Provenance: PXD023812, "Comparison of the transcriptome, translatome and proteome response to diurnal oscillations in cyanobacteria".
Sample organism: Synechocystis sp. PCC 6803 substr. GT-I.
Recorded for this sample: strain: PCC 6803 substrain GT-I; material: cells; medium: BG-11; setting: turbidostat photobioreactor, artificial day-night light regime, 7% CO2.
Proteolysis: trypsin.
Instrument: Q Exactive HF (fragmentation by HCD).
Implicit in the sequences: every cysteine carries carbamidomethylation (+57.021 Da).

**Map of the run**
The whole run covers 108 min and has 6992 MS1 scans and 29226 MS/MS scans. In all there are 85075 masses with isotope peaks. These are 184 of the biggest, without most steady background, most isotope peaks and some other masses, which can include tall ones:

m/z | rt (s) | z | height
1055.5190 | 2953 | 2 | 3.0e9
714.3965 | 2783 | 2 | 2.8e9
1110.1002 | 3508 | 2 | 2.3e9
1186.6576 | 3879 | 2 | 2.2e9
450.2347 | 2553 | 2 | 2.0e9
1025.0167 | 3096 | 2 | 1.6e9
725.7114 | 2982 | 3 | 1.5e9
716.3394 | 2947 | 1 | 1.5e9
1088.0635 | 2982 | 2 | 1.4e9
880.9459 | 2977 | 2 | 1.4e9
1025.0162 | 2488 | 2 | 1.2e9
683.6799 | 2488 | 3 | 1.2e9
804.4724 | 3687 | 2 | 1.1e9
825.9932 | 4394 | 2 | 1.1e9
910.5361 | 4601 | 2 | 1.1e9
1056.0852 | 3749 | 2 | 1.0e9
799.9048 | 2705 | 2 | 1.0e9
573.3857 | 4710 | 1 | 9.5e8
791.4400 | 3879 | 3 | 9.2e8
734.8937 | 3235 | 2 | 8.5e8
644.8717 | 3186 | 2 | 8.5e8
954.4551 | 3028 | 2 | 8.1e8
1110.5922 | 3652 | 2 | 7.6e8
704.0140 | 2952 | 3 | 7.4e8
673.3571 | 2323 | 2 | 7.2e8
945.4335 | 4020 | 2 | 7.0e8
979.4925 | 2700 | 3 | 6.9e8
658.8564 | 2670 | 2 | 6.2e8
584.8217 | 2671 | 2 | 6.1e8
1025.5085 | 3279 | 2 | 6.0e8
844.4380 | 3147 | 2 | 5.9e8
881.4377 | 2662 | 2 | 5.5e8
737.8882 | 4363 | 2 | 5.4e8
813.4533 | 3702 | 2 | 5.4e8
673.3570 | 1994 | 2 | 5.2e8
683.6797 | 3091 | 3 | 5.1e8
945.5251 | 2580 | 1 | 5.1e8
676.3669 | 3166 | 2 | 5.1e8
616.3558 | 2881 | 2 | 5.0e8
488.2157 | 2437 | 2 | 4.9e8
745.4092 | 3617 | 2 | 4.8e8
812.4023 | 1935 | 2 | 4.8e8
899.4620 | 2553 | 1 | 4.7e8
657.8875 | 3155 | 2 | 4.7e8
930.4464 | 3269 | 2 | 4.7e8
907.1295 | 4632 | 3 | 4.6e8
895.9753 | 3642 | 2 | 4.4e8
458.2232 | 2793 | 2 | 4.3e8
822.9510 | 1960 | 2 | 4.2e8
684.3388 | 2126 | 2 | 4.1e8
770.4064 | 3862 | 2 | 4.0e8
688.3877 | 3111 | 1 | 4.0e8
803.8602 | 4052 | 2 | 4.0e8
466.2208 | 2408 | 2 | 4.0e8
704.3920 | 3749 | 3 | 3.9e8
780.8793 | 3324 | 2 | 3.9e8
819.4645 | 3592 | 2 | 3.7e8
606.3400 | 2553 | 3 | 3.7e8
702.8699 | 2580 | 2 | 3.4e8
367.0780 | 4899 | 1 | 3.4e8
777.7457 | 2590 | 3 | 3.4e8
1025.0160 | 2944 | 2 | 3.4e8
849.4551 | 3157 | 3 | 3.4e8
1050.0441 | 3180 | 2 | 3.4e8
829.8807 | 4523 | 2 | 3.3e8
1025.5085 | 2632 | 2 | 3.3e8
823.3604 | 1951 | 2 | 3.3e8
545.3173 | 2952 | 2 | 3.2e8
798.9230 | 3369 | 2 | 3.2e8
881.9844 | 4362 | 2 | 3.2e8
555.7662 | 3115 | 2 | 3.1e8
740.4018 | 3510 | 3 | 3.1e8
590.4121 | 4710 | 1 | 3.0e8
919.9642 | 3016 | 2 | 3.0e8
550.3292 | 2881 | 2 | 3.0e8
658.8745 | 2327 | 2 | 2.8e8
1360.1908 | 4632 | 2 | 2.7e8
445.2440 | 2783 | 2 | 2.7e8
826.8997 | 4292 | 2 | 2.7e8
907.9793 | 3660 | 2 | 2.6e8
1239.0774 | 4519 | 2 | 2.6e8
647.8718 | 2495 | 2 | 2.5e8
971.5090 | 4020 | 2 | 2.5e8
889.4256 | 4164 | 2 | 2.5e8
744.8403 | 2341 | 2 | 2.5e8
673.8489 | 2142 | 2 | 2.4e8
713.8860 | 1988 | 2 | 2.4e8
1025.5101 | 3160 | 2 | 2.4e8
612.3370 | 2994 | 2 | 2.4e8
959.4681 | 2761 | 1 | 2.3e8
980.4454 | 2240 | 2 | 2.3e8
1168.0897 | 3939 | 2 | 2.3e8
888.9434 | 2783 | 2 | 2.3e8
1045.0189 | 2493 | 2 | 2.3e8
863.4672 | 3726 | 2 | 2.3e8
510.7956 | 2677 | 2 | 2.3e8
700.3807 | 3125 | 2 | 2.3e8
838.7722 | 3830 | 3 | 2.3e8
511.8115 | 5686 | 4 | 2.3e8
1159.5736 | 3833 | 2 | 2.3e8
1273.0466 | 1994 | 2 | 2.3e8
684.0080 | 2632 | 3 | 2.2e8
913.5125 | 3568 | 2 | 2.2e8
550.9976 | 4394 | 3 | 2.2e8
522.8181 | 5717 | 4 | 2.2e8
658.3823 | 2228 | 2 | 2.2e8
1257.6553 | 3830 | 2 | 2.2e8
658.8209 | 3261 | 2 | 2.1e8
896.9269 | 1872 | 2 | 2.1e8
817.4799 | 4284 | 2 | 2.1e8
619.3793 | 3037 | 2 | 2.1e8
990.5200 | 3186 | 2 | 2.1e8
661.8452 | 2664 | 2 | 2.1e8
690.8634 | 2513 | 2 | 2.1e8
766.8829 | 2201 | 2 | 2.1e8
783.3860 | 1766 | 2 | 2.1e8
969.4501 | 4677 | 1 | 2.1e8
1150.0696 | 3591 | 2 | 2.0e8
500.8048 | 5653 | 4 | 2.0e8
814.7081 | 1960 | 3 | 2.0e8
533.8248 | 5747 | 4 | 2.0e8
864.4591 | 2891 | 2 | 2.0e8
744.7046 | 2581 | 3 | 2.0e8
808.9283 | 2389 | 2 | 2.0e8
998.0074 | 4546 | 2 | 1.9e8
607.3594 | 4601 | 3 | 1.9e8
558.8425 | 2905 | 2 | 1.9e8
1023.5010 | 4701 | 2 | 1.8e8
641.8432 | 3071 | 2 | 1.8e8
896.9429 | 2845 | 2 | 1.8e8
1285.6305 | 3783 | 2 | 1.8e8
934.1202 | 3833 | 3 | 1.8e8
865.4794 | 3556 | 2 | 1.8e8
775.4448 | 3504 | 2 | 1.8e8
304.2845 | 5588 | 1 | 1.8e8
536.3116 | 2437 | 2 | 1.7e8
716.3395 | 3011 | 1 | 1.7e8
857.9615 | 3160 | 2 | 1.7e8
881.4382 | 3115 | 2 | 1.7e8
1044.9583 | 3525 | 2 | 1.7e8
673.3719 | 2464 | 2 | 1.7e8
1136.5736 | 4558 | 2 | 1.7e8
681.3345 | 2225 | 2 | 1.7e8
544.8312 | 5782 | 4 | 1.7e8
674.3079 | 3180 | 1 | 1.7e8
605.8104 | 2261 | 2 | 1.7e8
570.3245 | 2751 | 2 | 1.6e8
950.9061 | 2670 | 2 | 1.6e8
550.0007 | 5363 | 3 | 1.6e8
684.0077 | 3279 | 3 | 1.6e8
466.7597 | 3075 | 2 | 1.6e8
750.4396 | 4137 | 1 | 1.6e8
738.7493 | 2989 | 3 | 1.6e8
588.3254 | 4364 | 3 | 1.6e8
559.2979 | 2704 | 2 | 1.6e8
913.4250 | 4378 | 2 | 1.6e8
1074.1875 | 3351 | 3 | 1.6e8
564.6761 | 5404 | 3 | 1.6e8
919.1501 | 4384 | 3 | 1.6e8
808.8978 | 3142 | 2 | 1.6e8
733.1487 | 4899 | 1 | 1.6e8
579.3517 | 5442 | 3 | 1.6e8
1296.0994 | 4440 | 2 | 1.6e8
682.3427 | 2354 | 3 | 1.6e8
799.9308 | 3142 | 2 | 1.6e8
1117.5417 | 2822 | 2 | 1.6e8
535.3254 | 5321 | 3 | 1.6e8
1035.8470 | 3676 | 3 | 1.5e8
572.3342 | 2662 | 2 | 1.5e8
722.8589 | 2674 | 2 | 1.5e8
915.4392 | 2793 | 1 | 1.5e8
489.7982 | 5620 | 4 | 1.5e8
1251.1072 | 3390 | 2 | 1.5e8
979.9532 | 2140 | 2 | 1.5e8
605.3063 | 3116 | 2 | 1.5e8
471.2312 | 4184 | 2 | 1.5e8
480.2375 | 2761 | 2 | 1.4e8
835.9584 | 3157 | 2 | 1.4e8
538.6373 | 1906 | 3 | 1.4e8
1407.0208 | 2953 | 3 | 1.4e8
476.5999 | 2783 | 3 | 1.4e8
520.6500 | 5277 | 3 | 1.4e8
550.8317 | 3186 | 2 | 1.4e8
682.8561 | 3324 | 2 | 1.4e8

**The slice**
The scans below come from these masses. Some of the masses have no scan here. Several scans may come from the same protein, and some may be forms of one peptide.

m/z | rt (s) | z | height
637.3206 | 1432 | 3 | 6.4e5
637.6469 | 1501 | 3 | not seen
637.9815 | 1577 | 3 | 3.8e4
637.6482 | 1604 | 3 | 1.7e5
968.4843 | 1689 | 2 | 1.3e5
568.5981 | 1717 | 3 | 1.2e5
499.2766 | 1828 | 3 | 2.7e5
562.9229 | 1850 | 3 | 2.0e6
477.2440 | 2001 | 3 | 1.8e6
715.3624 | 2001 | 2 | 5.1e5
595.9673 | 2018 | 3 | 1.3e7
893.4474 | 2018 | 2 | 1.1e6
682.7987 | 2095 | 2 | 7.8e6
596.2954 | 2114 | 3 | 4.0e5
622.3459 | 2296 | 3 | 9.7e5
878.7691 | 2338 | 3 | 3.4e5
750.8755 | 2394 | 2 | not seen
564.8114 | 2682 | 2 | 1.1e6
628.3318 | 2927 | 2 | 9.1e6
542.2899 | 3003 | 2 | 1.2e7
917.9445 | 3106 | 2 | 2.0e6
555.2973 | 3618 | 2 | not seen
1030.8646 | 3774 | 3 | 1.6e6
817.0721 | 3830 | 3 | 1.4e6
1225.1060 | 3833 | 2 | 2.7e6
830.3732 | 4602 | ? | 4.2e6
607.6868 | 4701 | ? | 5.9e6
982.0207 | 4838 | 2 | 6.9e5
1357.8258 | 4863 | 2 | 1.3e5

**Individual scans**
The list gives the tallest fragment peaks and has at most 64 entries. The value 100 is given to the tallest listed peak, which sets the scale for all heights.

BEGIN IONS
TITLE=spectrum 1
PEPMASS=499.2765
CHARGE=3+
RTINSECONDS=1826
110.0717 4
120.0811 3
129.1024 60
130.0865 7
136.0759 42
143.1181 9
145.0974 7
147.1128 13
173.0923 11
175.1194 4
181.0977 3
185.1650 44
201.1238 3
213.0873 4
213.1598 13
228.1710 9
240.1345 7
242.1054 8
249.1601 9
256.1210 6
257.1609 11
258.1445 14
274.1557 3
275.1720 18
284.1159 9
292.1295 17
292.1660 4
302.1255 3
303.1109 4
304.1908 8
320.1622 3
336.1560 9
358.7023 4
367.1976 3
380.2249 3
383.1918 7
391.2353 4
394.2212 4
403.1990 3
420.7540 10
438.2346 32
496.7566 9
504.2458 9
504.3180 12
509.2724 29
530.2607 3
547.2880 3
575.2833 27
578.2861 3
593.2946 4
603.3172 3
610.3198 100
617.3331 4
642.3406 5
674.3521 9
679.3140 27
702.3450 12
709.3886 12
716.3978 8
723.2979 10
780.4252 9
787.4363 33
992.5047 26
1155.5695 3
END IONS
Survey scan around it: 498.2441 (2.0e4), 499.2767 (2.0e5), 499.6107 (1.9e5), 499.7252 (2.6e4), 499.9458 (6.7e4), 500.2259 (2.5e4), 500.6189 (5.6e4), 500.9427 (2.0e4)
Interpretation: LVKYPDAVTAYQK [99%]
Protein: Sll0837 protein (sll0837, P73762)
Interpreted peaks:
mz,ion
610.3198,y5
129.1024,y1-18
185.1650,a2
136.0759,immonium Y
787.4363,b7
438.2346,y3
509.2724,y4
992.5047,y9
275.1720,y2
292.1295,internal YQ
258.1445,y2-17
213.1598,b2
147.1128,y1
504.3180,b4
709.3886,y6
173.0923,internal TA
257.1609,y2-18
336.1560,internal TAY
504.2458,internal KYPD
228.1710,internal VK
496.7566,y9^2
780.4252,y7
716.3978,b6
383.1918,internal PDAV
145.0974,internal TA-28
130.0865,y1-17
642.3406,y11^2
292.1660,internal KY
358.7023,b6^2
391.2353,internal VKY
394.2212,b7^2
593.2946,y5-17
213.0873,internal PD
1155.5695,y10
201.1238,internal VT
578.2861,y10^2

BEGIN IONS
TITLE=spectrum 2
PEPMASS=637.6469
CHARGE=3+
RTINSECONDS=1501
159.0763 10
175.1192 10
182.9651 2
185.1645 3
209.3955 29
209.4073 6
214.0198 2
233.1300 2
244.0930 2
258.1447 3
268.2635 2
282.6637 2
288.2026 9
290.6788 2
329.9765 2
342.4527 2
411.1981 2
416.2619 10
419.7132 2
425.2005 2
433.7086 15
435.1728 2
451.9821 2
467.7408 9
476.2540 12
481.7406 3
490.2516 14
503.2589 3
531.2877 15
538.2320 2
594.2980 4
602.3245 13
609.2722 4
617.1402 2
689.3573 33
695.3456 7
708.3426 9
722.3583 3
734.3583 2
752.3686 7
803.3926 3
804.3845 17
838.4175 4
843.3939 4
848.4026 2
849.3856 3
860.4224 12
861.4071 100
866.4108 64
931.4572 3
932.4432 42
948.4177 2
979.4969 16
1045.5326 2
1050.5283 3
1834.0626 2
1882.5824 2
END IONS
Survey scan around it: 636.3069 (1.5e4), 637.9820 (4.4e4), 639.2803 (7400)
Interpretation: SAVAHQTGNLAGDSAN[+0.9840]QLR [98%]
Protein: Carboxysome assembly protein CcmM (ccmM, P72758)
Interpreted peaks:
mz,ion
861.4071,y8
866.4108,b9
932.4432,y9
689.3573,y6
804.3845,y7
979.4969,b10
433.7086,b9^2
531.2877,y4
490.2516,b10^2
602.3245,y5
159.0763,b2
416.2619,y3
175.1192,y1
288.2026,y2
752.3686,b8
695.3456,b7
843.3939,y8-18
838.4175,a9
594.2980,b6
481.7406,b10-17^2
849.3856,b9-17
1050.5283,b11
258.1447,b3
848.4026,b9-18
1045.5326,y10
734.3583,b8-18
244.0930,internal N[+0.9840]Q
425.2005,b9-17^2

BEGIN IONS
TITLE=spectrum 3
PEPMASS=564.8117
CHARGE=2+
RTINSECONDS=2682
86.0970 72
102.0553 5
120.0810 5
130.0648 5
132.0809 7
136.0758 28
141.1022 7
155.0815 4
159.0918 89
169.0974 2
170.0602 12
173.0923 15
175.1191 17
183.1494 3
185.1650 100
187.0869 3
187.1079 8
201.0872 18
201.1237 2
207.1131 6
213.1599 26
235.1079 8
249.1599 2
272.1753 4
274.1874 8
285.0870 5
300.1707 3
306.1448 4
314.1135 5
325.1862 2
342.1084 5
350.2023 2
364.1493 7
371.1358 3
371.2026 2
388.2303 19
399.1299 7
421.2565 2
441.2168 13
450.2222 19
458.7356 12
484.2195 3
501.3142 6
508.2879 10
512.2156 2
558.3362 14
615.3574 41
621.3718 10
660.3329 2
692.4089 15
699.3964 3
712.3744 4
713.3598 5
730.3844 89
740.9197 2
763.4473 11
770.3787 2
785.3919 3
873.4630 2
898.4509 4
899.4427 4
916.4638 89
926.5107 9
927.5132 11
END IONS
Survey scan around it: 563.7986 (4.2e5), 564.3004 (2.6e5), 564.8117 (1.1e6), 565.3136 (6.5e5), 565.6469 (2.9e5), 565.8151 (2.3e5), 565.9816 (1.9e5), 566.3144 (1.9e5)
Interpretation: VIWN[+0.9840]GGLNVR [99%]
Protein: Slr1178 protein (slr1178, P74705)
Interpreted peaks:
mz,ion
185.1650,a2
159.0918,immonium W
730.3844,y7
916.4638,y8
86.0970,immonium L/I
615.3574,y6
213.1599,b2
450.2222,y8-17^2
388.2303,y3
175.1191,y1
558.3362,y5
458.7356,y8^2
274.1874,y2
501.3142,y4
713.3598,y7-17
899.4427,y8-17
272.1753,internal IW-28
300.1707,internal IW
371.2026,y3-17

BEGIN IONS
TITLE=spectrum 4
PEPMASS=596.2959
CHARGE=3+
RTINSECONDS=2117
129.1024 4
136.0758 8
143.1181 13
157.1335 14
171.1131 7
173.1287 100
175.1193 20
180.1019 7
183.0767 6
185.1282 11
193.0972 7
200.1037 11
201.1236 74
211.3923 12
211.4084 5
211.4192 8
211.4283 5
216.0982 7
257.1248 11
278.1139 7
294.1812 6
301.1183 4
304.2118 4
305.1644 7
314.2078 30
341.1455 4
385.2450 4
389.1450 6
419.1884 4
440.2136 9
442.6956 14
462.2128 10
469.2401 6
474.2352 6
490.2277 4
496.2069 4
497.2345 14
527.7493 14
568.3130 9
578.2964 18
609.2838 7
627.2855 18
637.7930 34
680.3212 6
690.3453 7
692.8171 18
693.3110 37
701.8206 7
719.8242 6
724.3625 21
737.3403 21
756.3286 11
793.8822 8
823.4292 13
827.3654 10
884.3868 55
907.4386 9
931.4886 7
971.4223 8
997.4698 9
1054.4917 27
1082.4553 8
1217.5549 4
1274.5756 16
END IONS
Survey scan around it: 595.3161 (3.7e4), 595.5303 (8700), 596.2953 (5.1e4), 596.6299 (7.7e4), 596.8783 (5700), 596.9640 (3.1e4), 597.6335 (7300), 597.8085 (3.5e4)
Interpretation: SLLAQGYGIGAEHAN[+0.9840]ER [90%]
Protein: Carboxysome assembly protein CcmM (ccmM, P72758)
Interpreted peaks:
mz,ion
173.1287,a2
201.1236,b2
884.3868,y8
693.3110,y13-17^2
637.7930,y12^2
314.2078,b3
1054.4917,y10
737.3403,y14^2
175.1193,y1
627.2855,y5
692.8171,y13-18^2
1274.5756,y12
527.7493,y10^2
442.6956,y8^2
157.1335,internal LA-28
143.1181,internal GI-28
200.1037,internal AQ
756.3286,y6
185.1282,internal LA
257.1248,internal AQG
827.3654,y7
997.4698,y9
793.8822,y15^2
136.0758,immonium Y
278.1139,internal GYG
701.8206,y13^2
171.1131,internal GI
609.2838,y11^2
385.2450,b4
490.2277,y4
419.1884,y3
1217.5549,y11

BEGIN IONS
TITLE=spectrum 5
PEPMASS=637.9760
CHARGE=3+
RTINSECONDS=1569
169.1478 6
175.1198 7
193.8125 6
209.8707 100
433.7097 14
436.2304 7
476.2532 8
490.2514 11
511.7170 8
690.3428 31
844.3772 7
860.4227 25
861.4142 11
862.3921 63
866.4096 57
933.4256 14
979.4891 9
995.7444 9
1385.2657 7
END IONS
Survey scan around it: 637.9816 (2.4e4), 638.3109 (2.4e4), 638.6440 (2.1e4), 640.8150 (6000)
Against scan 2, this peptide measures about 0.99 Da heavier. The peaks in common include that scan's b9, b9^2, b10, b10^2 and y1. Shifted by that mass: that scan's y6 to 690.3428, y8 to 862.3921, y9 to 933.4256.
Interpretation: SAVAHQTGNLAGDSAN[+0.9840]Q[+0.9840]LR [85%]
Protein: Carboxysome assembly protein CcmM (ccmM, P72758)
Interpreted peaks:
mz,ion
862.3921,y8
866.4096,b9
690.3428,y6
933.4256,y9
433.7097,b9^2
490.2514,b10^2
979.4891,b10
436.2304,internal VAHQ
175.1198,y1
844.3772,y8-18

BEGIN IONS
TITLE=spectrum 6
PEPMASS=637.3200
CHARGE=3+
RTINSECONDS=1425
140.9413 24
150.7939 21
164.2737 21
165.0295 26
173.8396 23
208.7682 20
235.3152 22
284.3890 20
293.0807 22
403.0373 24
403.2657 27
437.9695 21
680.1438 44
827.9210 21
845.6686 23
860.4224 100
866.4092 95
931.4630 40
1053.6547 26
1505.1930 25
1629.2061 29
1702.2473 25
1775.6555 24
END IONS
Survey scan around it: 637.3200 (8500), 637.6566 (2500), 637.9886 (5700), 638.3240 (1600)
Relative to scan 2, the neutral mass is about 0.98 Da lighter. The peaks in common include that scan's b9. Shifted by that mass: scan 2's y8 to 860.4224, y9 to 931.4630.
Interpretation: SAVAHQTGNLAGDSANQLR [60%]
Protein: Carboxysome assembly protein CcmM (ccmM, P72758), if the peptide is right
Interpreted peaks:
mz,ion
860.4224,y8
866.4092,b9
931.4630,y9

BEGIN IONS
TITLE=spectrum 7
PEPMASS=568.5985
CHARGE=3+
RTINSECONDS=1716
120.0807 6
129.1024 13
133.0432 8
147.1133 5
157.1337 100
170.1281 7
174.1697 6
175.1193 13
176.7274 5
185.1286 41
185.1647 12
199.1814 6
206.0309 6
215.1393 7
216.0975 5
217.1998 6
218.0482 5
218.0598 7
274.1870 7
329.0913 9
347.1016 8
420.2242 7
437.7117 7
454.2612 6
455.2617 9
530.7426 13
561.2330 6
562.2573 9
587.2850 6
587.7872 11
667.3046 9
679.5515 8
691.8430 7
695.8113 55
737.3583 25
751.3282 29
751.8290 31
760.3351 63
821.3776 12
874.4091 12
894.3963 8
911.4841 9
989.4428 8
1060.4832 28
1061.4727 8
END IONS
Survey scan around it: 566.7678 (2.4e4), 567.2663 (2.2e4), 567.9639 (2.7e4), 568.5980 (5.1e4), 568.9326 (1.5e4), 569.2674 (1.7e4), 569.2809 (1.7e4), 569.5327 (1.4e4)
Interpretation: ALEGCLADHNGEYVR [99%]
Protein: Carboxysome assembly protein CcmM (ccmM, P72758)
Interpreted peaks:
mz,ion
157.1337,a2
760.3351,y13^2
695.8113,y12^2
185.1286,b2
751.8290,y13-18^2 M+1
751.3282,y13-18^2
1060.4832,y9
737.3583,y6
175.1193,y1
530.7426,y9^2
874.4091,y7
329.0913,internal EGC-18
667.3046,y11^2
133.0432,immonium C(cam)
347.1016,internal EGC
989.4428,y8
274.1870,y2
437.7117,y7^2
420.2242,y3-17
218.0598,internal GC
587.2850,y10^2
561.2330,b11-17^2

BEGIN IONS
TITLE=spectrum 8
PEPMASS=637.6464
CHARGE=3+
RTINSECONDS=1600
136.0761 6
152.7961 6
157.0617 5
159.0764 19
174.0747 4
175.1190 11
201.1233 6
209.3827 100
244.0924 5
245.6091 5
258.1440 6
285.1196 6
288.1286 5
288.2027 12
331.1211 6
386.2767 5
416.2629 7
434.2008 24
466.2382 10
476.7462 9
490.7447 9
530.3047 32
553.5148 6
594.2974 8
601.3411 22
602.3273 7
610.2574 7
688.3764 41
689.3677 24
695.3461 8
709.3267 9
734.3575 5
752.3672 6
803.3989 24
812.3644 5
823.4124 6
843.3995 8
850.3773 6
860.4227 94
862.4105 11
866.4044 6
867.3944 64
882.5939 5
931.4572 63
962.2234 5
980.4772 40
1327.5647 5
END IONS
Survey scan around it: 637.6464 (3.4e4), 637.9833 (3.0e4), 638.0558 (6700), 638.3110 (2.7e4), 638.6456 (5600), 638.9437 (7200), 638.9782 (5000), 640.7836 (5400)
The same precursor as scan 2, but 2 min later. A modification may sit on another residue here, which would move the fragments between the two sites. Recurring here: that scan's b2, b3, b6, b7, b8, y1, y2 and y3.
Interpretation: SAVAHQTGN[+0.9840]LAGDSANQLR [99%]
Protein: Carboxysome assembly protein CcmM (ccmM, P72758)
Interpreted peaks:
mz,ion
860.4227,y8
867.3944,b9
931.4572,y9
688.3764,y6
980.4772,b10
530.3047,y4
803.3989,y7
434.2008,b9^2
601.3411,y5
159.0764,b2
288.2027,y2
175.1190,y1
466.2382,b5
490.7447,b10^2
594.2974,b6
843.3995,y8-17
695.3461,b7
416.2629,y3
258.1440,b3
752.3672,b8
812.3644,b17^2
244.0924,internal AGD
734.3575,b8-18

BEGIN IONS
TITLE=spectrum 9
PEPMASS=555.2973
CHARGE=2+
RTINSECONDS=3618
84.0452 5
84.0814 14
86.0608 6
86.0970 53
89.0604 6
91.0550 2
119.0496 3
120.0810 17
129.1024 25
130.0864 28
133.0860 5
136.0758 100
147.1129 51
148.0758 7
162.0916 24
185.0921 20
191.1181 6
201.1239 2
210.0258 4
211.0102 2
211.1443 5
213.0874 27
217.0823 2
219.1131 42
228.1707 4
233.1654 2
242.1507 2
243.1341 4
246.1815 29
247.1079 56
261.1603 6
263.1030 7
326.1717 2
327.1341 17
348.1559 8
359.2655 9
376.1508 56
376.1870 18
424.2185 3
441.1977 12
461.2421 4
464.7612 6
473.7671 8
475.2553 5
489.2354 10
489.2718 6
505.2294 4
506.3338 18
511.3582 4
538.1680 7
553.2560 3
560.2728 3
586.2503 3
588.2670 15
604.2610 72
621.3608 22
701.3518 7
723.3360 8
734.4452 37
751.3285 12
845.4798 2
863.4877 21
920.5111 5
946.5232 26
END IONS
Interpretation: [+26.0157]-YGEIDFLVK [85%]
Protein: Sll0837 protein (sll0837, P73762)
Interpreted peaks:
mz,ion
136.0758,immonium Y
604.2610,b5
247.1079,b2
376.1508,b3
86.0970,immonium L/I
147.1129,y1
219.1131,a2
734.4452,y6
246.1815,y2
130.0864,y1-17
129.1024,y1-18
162.0916,a1
621.3608,y5
863.4877,y7
506.3338,y4
376.1870,internal IDF
120.0810,immonium F
84.0814,immonium K-17
751.3285,b6
489.2354,b4
359.2655,y3
348.1559,a3
723.3360,a6
263.1030,internal DF
261.1603,internal FL
489.2718,internal IDFL
475.2553,internal DFLV
84.0452,immonium E-18
920.5111,y8
505.2294,internal EIDF
243.1341,internal EI
228.1707,y2-18
461.2421,a4
586.2503,b5-18
845.4798,y7-18
233.1654,internal FL-28

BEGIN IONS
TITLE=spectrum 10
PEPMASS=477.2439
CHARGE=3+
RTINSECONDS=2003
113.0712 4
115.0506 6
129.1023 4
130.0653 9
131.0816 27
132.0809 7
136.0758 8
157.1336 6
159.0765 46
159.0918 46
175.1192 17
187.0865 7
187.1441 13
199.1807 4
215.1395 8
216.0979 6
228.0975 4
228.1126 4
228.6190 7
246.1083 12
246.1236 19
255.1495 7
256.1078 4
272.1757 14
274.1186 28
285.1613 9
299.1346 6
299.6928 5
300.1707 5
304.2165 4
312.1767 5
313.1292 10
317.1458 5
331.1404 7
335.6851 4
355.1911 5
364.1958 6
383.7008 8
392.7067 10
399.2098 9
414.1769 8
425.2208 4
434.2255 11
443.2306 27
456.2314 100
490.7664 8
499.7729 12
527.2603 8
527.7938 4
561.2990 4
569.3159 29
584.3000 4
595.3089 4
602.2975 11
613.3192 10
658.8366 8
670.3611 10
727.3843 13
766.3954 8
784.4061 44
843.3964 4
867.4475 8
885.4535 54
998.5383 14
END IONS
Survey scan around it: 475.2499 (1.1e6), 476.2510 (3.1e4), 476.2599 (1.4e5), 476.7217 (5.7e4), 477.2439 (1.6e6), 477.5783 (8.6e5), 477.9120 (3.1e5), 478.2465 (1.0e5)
Interpretation: TGSWLTGGTIGSHR [99%]
Protein: Carboxysome assembly protein CcmM (ccmM, P72758)
Interpreted peaks:
mz,ion
456.2314,y4
885.4535,y9
159.0765,b2
159.0918,immonium W
784.4061,y8
569.3159,y5
274.1186,internal SW
443.2306,y9^2
131.0816,a2
246.1236,internal SW-28
175.1192,y1
998.5383,y10
272.1757,internal WL-28
187.1441,internal LT-28
727.3843,y7
246.1083,b3
499.7729,y10^2
434.2255,y9-18^2
670.3611,y6
392.7067,y8^2
313.1292,internal GSW-18
285.1613,y5^2
399.2098,y3
215.1395,internal LT
766.3954,y8-18
527.2603,b5-18
490.7664,y10-18^2
383.7008,y8-18^2
414.1769,b4-18
867.4475,y9-18
331.1404,internal GSW
228.6190,y4^2
115.0506,internal GG
216.0979,internal TGG
364.1958,y7^2
312.1767,y2
355.1911,y7-18^2
317.1458,internal TGGT
300.1707,internal WL
228.0975,b3-18
584.3000,y11-17^2
256.1078,internal SW-18
843.3964,b9-18
335.6851,y6^2

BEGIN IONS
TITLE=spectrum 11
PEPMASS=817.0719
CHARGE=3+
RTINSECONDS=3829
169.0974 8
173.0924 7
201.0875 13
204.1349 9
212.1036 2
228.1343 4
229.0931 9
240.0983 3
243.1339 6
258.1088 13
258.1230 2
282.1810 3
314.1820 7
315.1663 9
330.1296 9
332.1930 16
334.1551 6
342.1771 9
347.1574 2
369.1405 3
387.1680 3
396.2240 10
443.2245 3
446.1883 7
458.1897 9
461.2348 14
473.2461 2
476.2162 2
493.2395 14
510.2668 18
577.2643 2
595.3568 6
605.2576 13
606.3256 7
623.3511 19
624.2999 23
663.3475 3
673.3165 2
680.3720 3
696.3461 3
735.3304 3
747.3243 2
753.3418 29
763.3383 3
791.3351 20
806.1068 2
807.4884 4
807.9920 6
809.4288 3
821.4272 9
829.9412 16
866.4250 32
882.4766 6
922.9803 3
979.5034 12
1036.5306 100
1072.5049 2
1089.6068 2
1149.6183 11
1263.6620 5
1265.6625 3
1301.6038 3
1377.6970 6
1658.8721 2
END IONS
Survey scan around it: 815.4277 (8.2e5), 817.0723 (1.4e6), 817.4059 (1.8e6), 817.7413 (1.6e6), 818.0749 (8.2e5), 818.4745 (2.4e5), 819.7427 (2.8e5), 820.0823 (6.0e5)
Interpretation: AEEQFWPALNNIGLIEYEQGK [99%]
Protein: Sll0837 protein (sll0837, P73762)
Interpreted peaks:
mz,ion
1036.5306,y9
866.4250,y7
753.3418,y6
624.2999,y5
791.3351,b6
623.3511,internal PALNNI
510.2668,internal PALNN
332.1930,y3
829.9412,y15^2
461.2348,y4
605.2576,b5
201.0875,b2
258.1088,internal EQ
979.5034,y8
1149.6183,y10
396.2240,internal PALN
315.1663,y3-17
229.0931,internal NN
458.1897,b4
330.1296,b3
342.1771,internal LNN
204.1349,y2
821.4272,y15-17^2
169.0974,internal PA
314.1820,y3-18
173.0924,a2
243.1339,internal IE
1377.6970,y12
334.1551,internal FW
1263.6620,y11
228.1343,internal LN
240.0983,internal EQ-18
735.3304,y6-18
922.9803,y16^2
443.2245,y4-18
763.3383,a6
282.1810,internal PAL
1072.5049,b9
577.2643,a5
1658.8721,y15

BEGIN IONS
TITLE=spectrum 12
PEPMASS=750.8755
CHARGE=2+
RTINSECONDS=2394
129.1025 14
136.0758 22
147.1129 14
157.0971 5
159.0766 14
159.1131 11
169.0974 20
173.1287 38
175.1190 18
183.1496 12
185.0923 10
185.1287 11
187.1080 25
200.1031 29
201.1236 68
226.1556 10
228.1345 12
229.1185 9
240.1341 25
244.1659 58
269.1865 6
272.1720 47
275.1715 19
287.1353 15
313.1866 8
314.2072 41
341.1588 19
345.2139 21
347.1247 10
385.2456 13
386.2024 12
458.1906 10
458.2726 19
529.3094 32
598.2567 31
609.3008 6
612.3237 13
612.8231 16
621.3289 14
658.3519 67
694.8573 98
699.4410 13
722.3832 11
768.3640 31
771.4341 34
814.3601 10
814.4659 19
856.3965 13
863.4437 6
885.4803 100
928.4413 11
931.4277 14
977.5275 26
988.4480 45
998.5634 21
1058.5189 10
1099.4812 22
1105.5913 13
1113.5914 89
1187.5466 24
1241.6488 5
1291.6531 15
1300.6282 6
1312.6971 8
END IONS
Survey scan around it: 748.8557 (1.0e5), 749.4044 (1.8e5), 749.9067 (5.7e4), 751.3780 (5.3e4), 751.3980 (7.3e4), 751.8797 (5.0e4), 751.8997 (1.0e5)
Against scan 4, this peptide measures about 286.13 Da lighter. The peaks in common include scan 4's b2, b3 and b4. Moved by the same mass: that scan's y5 to 341.1588 (y3 here), y8 to 598.2567 (y6 here), y10 to 768.3640 (y8 here), y11 to 931.4277 (y9 here), y12 to 988.4480 (y10 here).
Interpretation: SLLAQGYGIGAEHAN [99%]
Protein: Carboxysome assembly protein CcmM (ccmM, P72758)
Interpreted peaks:
mz,ion
885.4803,b9-18
201.1236,b2
988.4480,y10
314.2072,b3
173.1287,a2
768.3640,y8
598.2567,y6
1187.5466,y12
1099.4812,y11-17
136.0758,immonium Y
341.1588,y3
931.4277,y9
385.2456,b4
228.1345,internal GIG
313.1866,internal LAQ
1300.6282,y13

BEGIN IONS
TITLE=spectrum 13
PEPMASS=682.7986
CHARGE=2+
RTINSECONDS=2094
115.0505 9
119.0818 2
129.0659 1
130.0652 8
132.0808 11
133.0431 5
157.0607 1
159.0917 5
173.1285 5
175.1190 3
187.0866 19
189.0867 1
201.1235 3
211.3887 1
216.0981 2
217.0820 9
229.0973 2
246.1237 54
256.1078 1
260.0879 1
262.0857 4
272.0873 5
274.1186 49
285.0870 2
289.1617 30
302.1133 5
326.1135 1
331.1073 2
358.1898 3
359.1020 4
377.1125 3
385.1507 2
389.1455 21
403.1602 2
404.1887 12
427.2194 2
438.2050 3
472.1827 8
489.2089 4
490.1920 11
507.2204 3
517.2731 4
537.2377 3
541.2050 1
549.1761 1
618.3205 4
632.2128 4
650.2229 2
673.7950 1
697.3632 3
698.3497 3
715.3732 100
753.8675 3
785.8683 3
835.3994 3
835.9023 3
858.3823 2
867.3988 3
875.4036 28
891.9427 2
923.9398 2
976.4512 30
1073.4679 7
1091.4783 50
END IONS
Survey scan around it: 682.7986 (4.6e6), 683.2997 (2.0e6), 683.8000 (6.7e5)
Interpretation: SWDTCPTIDGGR [99%]
Protein: Carboxysome assembly protein CcmM (ccmM, P72758)
Interpreted peaks:
mz,ion
715.3732,y7
246.1237,a2
1091.4783,y10
274.1186,b2
289.1617,y3
976.4512,y9
875.4036,y8
389.1455,b3
404.1887,y4
490.1920,b4
217.0820,internal DT
115.0505,internal GG
472.1827,b4-18
1073.4679,y10-18
133.0431,immonium C(cam)
159.0917,immonium W
302.1133,internal WD
618.3205,y6
359.1020,internal DTC-18
632.2128,b5-18
262.0857,internal TC
517.2731,y5
377.1125,internal DTC
358.1898,y7^2
175.1190,y1
697.3632,y7-18
438.2050,y8^2
537.2377,y10-18^2
698.3497,y7-17
650.2229,b5
858.3823,y8-17
403.1602,internal WDT
427.2194,internal PTID
385.1507,internal WDT-18
256.1078,b2-18
673.7950,prec-18^2
189.0867,internal DT-28

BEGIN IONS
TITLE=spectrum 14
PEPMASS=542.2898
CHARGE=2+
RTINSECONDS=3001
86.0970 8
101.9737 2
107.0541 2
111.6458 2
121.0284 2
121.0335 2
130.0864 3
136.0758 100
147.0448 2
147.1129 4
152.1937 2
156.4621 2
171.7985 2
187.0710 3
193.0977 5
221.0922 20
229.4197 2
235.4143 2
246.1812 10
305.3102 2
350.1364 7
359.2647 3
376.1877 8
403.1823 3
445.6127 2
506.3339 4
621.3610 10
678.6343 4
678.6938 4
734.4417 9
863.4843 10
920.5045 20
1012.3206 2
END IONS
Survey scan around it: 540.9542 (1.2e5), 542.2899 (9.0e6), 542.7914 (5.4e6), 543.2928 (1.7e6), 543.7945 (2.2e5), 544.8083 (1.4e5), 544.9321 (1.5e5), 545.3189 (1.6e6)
Compared with scan 9, the neutral mass is about 26.01 Da lighter. Shared peaks include scan 9's y1, y2, y3, y4, y5, y6, y7 and y8. Shifted by that mass: scan 9's b2 to 221.0922, b3 to 350.1364.
Interpretation: YGEIDFLVK [99%]
Protein: Sll0837 protein (sll0837, P73762)
Interpreted peaks:
mz,ion
136.0758,immonium Y
920.5045,y8
221.0922,b2
863.4843,y7
621.3610,y5
246.1812,y2
734.4417,y6
376.1877,internal IDF
86.0970,immonium L/I
350.1364,b3
193.0977,a2
147.1129,y1
506.3339,y4
359.2647,y3
187.0710,internal GE
130.0864,y1-17

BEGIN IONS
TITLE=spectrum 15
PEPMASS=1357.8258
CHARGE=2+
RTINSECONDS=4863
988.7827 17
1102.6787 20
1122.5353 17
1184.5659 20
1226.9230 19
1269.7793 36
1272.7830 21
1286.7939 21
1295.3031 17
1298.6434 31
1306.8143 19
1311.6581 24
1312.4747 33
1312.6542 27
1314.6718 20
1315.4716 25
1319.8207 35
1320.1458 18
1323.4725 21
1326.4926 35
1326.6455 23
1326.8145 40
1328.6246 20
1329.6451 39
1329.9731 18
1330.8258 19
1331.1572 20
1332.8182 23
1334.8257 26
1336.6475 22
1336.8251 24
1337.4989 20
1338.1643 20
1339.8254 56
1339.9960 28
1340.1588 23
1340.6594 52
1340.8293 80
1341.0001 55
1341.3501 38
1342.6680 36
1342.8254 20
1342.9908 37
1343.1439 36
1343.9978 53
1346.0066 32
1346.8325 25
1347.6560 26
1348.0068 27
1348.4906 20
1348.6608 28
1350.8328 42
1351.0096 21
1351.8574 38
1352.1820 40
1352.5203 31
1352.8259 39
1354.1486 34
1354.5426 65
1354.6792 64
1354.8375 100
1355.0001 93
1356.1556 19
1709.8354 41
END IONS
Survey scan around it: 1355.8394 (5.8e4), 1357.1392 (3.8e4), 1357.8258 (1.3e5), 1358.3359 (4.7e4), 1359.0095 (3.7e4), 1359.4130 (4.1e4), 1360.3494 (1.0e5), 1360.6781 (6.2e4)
Interpretation: unidentified

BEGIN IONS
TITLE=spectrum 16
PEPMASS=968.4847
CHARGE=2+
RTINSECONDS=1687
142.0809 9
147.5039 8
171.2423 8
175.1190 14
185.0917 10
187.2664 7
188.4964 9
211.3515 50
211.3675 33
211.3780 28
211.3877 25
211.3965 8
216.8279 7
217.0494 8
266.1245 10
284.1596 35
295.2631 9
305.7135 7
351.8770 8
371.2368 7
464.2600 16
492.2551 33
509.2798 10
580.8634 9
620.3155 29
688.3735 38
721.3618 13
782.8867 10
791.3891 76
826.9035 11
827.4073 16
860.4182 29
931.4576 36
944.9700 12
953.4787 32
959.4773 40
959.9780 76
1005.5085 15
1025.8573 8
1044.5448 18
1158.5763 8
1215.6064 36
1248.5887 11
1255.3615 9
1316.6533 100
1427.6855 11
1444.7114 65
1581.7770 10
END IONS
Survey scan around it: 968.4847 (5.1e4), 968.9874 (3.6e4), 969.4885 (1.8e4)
Against scan 8, the neutral mass is about 25.04 Da heavier. Recurring here: scan 8's y1, y6, y8 and y9. Shifted by that mass: that scan's b10 to 1005.5085.
Interpretation: [+26.0157]-SAVAHQTGNLAGDSANQLR [60%]
Protein: Carboxysome assembly protein CcmM (ccmM, P72758), if the peptide is right
Interpreted peaks:
mz,ion
1316.6533,y13
791.3891,y15^2
959.9780,prec-17^2
1444.7114,y14
959.4773,prec-18^2
688.3735,y6
1215.6064,y12
931.4576,y9
284.1596,b3
492.2551,b5
860.4182,y8
620.3155,b6
1044.5448,y10
464.2600,a5
827.4073,y16^2 M+1
1005.5085,b10
175.1190,y1
721.3618,b7
826.9035,y16^2
1427.6855,y14-17
1248.5887,b13
266.1245,internal HQ
1581.7770,y15
185.0917,b2
1158.5763,y11

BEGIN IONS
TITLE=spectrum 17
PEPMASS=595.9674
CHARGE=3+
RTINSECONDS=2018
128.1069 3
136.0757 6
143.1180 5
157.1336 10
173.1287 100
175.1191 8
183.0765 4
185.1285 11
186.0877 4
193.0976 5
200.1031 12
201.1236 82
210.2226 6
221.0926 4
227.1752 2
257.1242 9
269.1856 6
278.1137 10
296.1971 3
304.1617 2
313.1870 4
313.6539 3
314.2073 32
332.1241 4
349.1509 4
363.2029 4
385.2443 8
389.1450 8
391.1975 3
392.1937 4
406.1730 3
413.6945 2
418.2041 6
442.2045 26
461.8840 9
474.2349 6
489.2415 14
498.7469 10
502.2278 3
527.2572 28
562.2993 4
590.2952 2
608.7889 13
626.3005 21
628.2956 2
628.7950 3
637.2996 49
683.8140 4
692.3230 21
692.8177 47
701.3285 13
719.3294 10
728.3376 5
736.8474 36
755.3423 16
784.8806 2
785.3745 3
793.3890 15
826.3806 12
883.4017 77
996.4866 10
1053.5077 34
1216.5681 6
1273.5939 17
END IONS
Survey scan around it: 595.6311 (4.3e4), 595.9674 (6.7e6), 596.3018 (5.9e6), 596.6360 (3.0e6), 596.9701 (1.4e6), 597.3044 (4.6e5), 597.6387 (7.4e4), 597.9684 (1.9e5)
Against scan 4, this peptide measures about 0.99 Da lighter. The peaks in common include that scan's b2, b3, b4 and y1. Shifted by that mass: that scan's y3 to 418.2041, y4 to 489.2415, y5 to 626.3005, y6 to 755.3423, y7 to 826.3806.
Interpretation: SLLAQGYGIGAEHANER [99%]
Protein: Carboxysome assembly protein CcmM (ccmM, P72758)
Interpreted peaks:
mz,ion
173.1287,a2
201.1236,b2
883.4017,y8
637.2996,y12^2
692.8177,y13-17^2
736.8474,y14^2
1053.5077,y10
314.2073,b3
527.2572,y10^2
442.2045,y8^2
626.3005,y5
692.3230,y13-18^2
1273.5939,y12
755.3423,y6
793.3890,y15^2
489.2415,y4
701.3285,y13^2
608.7889,y11^2
826.3806,y7
200.1031,internal AQ
185.1285,internal LA
498.7469,y9^2
996.4866,y9
157.1336,internal LA-28
278.1137,internal GYG
257.1242,internal AQG
385.2443,b4
175.1191,y1
136.0757,immonium Y
418.2041,y3
1216.5681,y11
193.0976,internal GY-28
728.3376,y14-17^2
313.1870,internal LAQ
221.0926,internal GY
186.0877,internal QG
349.1509,internal QGY
313.6539,y5^2
391.1975,internal GYGI
296.1971,b3-18
406.1730,internal QGYG
628.7950,y12-18^2 M+1
413.6945,y7^2
628.2956,y12-18^2
227.1752,internal LL
590.2952,prec-17^3
304.1617,y2
784.8806,y15-17^2

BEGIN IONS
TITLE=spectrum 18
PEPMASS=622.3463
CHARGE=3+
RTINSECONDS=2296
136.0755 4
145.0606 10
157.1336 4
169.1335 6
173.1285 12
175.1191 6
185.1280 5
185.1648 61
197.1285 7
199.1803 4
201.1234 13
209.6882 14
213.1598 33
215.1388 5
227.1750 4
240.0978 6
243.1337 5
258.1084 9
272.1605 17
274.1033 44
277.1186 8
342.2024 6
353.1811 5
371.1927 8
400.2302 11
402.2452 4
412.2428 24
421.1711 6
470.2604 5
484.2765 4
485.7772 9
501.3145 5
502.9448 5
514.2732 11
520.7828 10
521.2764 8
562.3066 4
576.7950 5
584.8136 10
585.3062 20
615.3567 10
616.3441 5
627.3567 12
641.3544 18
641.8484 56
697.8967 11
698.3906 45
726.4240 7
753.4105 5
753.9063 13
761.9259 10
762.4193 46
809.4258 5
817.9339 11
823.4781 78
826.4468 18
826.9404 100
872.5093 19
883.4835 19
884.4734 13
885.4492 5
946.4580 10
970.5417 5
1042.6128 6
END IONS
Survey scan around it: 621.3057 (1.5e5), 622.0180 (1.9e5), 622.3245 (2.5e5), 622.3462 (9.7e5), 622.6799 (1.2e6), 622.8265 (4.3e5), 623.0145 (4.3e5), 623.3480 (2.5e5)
Interpretation: VLEQIIQRPGDN[+0.9840]VVAGR [75%] or VLEQIIQ[+0.9840]RPGDNVVAGR [20%]
These differ only in where the modification sits.
Protein: Carboxysome assembly protein CcmM (ccmM, P72758)
Interpreted peaks, assuming the first:
mz,ion
826.9404,y15^2
185.1648,a2
641.8484,y12^2
762.4193,y14^2
698.3906,y13^2
213.1598,b2
585.3062,y11^2
883.4835,y16^2
753.9063,y14-17^2
817.9339,y15-18^2
258.1084,internal EQ
521.2764,y10^2
371.1927,internal LEQ
175.1191,y1
342.2024,b3
240.0978,internal EQ-18
243.1337,internal LE
470.2604,b4
753.4105,y14-18^2
885.4492,y9
501.3145,y5
215.1388,internal LE-28
616.3441,y6
353.1811,internal LEQ-18
576.7950,y11-17^2
402.2452,y4
227.1750,internal II
199.1803,internal II-28
484.2765,internal LEQI

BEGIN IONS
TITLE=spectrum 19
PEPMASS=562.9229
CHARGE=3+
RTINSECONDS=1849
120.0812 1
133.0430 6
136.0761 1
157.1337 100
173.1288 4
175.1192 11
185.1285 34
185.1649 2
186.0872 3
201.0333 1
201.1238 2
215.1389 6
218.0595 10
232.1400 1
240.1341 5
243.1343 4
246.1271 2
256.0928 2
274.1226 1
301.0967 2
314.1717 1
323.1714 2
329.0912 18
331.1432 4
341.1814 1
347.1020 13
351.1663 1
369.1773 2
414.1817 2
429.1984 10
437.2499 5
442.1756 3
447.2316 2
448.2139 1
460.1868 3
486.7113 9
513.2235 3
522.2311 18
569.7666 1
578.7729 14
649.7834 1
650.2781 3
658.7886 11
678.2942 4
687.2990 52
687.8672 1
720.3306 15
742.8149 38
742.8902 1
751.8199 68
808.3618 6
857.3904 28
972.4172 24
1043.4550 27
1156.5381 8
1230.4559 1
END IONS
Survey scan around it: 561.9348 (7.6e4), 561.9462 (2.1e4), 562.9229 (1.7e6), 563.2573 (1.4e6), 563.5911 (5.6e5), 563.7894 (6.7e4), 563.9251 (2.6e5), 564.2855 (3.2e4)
Compared with scan 7, this peptide measures about 17.03 Da lighter. The peaks in common include scan 7's b2 and y1. Moved by the same mass, divided by the ion's charge: scan 7's y6 to 720.3306, y7 to 857.3904, y7^2 to 429.1984, y8 to 972.4172, y9 to 1043.4550.
Interpretation: ALEGCLADHN[-17.0265]GEYVR [70%]
Protein: Carboxysome assembly protein CcmM (ccmM, P72758), if the peptide is right
Interpreted peaks:
mz,ion
157.1337,a2
751.8199,y13^2
687.2990,y12^2
742.8149,y13-18^2
185.1285,b2
857.3904,y7
1043.4550,y9
972.4172,y8
522.2311,y9^2
329.0912,internal EGC-18
720.3306,y6
578.7729,y10^2
347.1020,internal EGC
658.7886,y11^2
175.1192,y1
218.0595,internal GC
429.1984,y7^2
486.7113,y8^2
1156.5381,y10
808.3618,y14^2
133.0430,immonium C(cam)
215.1389,internal LE-28
437.2499,y3
331.1432,internal GCL
243.1343,internal LE
678.2942,y12-18^2
513.2235,y9-18^2
650.2781,y11-17^2
460.1868,internal LEGC
246.1271,internal CL-28
569.7666,y10-18^2
136.0761,immonium Y
274.1226,internal CL
314.1717,b3
649.7834,y11-18^2

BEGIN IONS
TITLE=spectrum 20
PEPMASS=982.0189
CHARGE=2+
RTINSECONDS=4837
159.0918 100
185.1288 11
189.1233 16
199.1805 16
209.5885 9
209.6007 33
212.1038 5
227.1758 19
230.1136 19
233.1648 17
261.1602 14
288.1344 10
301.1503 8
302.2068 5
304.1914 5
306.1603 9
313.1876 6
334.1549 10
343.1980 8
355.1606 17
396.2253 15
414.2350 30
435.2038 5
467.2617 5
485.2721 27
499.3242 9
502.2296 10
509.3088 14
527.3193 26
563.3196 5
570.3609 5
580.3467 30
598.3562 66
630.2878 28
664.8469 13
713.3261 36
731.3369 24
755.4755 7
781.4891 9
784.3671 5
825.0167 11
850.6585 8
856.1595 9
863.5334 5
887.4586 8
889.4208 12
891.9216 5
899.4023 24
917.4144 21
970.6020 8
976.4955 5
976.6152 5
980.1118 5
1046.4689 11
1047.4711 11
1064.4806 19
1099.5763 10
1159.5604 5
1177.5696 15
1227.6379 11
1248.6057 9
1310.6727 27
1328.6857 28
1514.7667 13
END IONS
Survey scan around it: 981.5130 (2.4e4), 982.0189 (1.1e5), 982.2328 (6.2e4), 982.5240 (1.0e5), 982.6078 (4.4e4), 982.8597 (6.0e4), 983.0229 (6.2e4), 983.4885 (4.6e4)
Interpretation: LATQLAPEQFQTWFILG [98%]
Protein: Sll0837 protein (sll0837, P73762)
Interpreted peaks:
mz,ion
159.0918,immonium W
598.3562,b6
580.3467,b6-18
414.2350,b4
630.2878,internal PEQFQ
1328.6857,b12
1310.6727,b12-18
527.3193,b5
731.3369,internal PEQFQT
230.1136,internal TQ
227.1758,internal IL
355.1606,internal PEQ
233.1648,internal FI-28
189.1233,y2
199.1805,internal IL-28
396.2253,b4-18
261.1602,internal FI
509.3088,b5-18
1514.7667,b13
1227.6379,b11
185.1288,b2
288.1344,internal TW
1099.5763,b10
502.2296,internal PEQF
334.1549,internal WF
306.1603,internal WF-28
499.3242,a5
343.1980,internal TQL
301.1503,internal ATQ
313.1876,internal QLA
435.2038,internal TWF
302.2068,y3
212.1038,internal TQ-18
570.3609,a6

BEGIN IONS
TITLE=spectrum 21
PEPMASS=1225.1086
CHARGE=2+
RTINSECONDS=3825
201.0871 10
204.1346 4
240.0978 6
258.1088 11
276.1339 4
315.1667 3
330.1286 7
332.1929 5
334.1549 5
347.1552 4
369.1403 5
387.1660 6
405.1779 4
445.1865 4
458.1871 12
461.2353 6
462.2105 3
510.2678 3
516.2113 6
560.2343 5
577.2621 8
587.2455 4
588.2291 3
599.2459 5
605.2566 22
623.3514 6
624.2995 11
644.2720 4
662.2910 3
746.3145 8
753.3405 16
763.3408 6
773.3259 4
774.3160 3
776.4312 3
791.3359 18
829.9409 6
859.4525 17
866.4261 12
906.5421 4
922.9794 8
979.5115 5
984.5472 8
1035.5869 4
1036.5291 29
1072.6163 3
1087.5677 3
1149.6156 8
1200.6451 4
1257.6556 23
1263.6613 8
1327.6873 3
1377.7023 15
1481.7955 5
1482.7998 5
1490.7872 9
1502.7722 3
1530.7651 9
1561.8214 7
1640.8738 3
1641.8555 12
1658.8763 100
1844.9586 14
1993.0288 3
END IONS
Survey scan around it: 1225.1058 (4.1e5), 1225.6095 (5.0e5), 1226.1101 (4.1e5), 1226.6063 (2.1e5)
The same neutral mass as scan 11, in a different charge state and at about the same time. Recurring here: scan 11's y8, y9, y10, y11, y12, y15, y15^2 and y16^2.
Interpretation: AEEQFWPALNNIGLIEYEQGK [99%]
Protein: Sll0837 protein (sll0837, P73762)
Interpreted peaks:
mz,ion
1658.8763,y15
1036.5291,y9
605.2566,b5
791.3359,b6
753.3405,y6
1377.7023,y12
1844.9586,y16
458.1871,b4
1641.8555,y15-17
866.4261,y7
258.1088,internal EQ
624.2995,y5
201.0871,b2
1490.7872,y13
1149.6156,y10
1263.6613,y11
922.9794,y16^2
577.2621,a5
330.1286,b3
1561.8214,y14
623.3514,internal PALNNI
387.1660,internal EQF-18
240.0978,internal EQ-18
763.3408,a6
829.9409,y15^2
461.2353,y4
332.1929,y3
334.1549,internal FW
979.5115,y8
773.3259,b6-18
204.1346,y2
405.1779,internal EQF
587.2455,b5-18
276.1339,internal QF
1640.8738,y15-18
315.1667,y3-17
588.2291,b5-17
510.2678,internal PALNN
774.3160,b6-17
462.2105,internal QFW

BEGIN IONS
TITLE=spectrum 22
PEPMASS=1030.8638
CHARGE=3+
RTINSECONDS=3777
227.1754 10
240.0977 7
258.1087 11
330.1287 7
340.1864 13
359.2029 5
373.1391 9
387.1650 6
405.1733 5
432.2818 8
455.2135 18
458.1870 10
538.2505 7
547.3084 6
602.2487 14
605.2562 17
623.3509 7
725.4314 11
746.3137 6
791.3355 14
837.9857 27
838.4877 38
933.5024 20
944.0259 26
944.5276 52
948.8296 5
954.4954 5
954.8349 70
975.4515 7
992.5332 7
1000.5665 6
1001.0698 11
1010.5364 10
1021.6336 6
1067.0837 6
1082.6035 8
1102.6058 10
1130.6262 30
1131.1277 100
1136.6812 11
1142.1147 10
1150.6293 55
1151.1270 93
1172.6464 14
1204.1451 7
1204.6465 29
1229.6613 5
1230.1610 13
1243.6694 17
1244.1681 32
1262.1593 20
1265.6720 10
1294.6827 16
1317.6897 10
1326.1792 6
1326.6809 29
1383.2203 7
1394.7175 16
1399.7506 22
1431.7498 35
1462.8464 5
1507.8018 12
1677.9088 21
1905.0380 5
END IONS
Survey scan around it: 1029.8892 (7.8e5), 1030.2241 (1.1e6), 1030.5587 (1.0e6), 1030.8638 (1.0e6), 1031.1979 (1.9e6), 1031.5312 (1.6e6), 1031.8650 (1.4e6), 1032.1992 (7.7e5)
Relative to scan 21, the neutral mass is about 641.37 Da heavier. The peaks in common include scan 21's b3, b4, b5 and b6. Moved by the same mass: that scan's y4 to 1102.6058 (y10 here), y5 to 1265.6720 (y11 here), y6 to 1394.7175 (y12 here), y7 to 1507.8018 (y13 here), y9 to 1677.9088 (y15 here).
Interpretation: AEEQFWPALNNIGLIEYEQGKIDTALK [90%]
Protein: Sll0837 protein (sll0837, P73762)
Interpreted peaks:
mz,ion
1151.1270,y21^2 M+1
1150.6293,y21^2
1244.1681,y22^2 M+1
1677.9088,y15
605.2562,b5
1243.6694,y22^2
1394.7175,y12
791.3355,b6
1507.8018,y13
1102.6058,y10
458.1870,b4
1265.6720,y11
1142.1147,y21-17^2
432.2818,y4
330.1287,b3
623.3509,internal PALNNI
547.3084,y5
1905.0380,y17

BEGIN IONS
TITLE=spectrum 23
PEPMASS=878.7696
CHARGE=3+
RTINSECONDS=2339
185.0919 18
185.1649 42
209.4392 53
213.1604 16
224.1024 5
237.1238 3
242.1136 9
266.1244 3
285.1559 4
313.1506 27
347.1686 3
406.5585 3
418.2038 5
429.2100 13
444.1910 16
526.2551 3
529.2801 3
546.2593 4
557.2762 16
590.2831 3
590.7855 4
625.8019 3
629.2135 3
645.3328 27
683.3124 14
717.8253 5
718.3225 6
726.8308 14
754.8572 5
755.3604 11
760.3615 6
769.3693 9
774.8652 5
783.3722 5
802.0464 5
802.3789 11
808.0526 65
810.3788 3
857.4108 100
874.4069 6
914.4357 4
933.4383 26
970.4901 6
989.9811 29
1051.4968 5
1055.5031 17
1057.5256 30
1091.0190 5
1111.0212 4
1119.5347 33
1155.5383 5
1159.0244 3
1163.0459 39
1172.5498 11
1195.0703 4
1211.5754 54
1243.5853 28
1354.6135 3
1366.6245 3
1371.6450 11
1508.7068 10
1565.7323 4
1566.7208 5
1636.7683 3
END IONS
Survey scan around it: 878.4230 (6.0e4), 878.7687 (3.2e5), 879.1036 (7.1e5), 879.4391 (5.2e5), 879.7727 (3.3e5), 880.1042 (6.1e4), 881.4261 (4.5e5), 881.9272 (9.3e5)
Interpretation: LVPSGAMITQQHQADSLPDVQAGDR [99%]
Protein: Carboxysome assembly protein CcmM (ccmM, P72758)
Interpreted peaks:
mz,ion
857.4108,y8
808.0526,y23^3
1211.5754,y23^2
185.1649,a2
1163.0459,y22^2
1119.5347,y21^2
1057.5256,y10
989.9811,y18^2
1243.5853,y12
645.3328,y6
313.1506,internal PSGA
933.4383,y17^2
185.0919,internal PS
1055.5031,y19^2
557.2762,internal PSGAMI
444.1910,internal PSGAM
213.1604,b2
429.2100,y8^2
1371.6450,y13
1172.5498,y11
1508.7068,y14
242.1136,internal PSG
970.4901,y9
760.3615,y7
874.4069,y16-17^2
1155.5383,y11-17
418.2038,y4
754.8572,y14^2
224.1024,internal PSG-18
1091.0190,y20^2
1111.0212,y21-17^2
546.2593,y5
1636.7683,y15
810.3788,y15-17^2
266.1244,internal QH
347.1686,y3
1354.6135,y13-17

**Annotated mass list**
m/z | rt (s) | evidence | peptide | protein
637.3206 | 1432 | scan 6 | SAVAHQTGNLAGDSANQLR (uncertain) | ccmM, if the peptide is right
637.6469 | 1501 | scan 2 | SAVAHQTGNLAGDSAN[+0.9840]QLR | ccmM
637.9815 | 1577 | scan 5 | SAVAHQTGNLAGDSAN[+0.9840]Q[+0.9840]LR | ccmM
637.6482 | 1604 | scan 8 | SAVAHQTGN[+0.9840]LAGDSANQLR | ccmM
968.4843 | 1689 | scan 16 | [+26.0157]-SAVAHQTGNLAGDSANQLR (uncertain) | ccmM, if the peptide is right
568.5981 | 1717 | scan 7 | ALEGCLADHNGEYVR | ccmM
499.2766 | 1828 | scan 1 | LVKYPDAVTAYQK | Sll0837 protein (P73762)
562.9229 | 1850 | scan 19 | ALEGCLADHN[-17.0265]GEYVR (uncertain) | ccmM, if the peptide is right
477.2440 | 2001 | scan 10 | TGSWLTGGTIGSHR | ccmM
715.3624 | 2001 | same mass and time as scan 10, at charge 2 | TGSWLTGGTIGSHR | ccmM
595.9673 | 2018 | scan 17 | SLLAQGYGIGAEHANER | ccmM
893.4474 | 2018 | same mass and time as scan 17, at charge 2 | SLLAQGYGIGAEHANER | ccmM
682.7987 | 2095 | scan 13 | SWDTCPTIDGGR | ccmM
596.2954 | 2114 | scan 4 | SLLAQGYGIGAEHAN[+0.9840]ER | ccmM
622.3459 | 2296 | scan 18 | VLEQIIQRPGDN[+0.9840]VVAGR (site uncertain) | ccmM
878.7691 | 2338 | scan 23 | LVPSGAMITQQHQADSLPDVQAGDR | ccmM
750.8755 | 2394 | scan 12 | SLLAQGYGIGAEHAN | ccmM
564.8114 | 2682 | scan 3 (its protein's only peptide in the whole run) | VIWN[+0.9840]GGLNVR | Slr1178 protein (P74705) (rests on one peptide)
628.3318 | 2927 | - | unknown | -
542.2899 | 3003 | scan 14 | YGEIDFLVK | Sll0837 protein (P73762)
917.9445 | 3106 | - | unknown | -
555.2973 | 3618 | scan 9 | [+26.0157]-YGEIDFLVK | Sll0837 protein (P73762)
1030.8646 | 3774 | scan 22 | AEEQFWPALNNIGLIEYEQGKIDTALK | Sll0837 protein (P73762)
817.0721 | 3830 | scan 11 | AEEQFWPALNNIGLIEYEQGK | Sll0837 protein (P73762)
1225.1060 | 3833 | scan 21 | AEEQFWPALNNIGLIEYEQGK | Sll0837 protein (P73762)
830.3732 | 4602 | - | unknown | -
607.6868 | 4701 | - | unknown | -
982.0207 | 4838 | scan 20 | LATQLAPEQFQTWFILG | Sll0837 protein (P73762)
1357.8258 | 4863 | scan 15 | unknown | -

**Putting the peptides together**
- Scans 1, 9, 11, 14, 20, 21 and 22: 5 peptides of Sll0837 protein (sll0837, P73762). These scans cover residues 74-90, 164-176, 180-206 and 252-260 of its 294 residues.
- Scans 2, 4, 5, 7, 8, 10, 12, 13, 17, 18 and 23: 8 peptides of Carboxysome assembly protein CcmM (ccmM, P72758). These scans cover residues 168-192, 253-269, 352-370, 391-404, 510-521, 554-570 and 653-667 of its 687 residues. Scans 6, 16 and 19 may belong here too.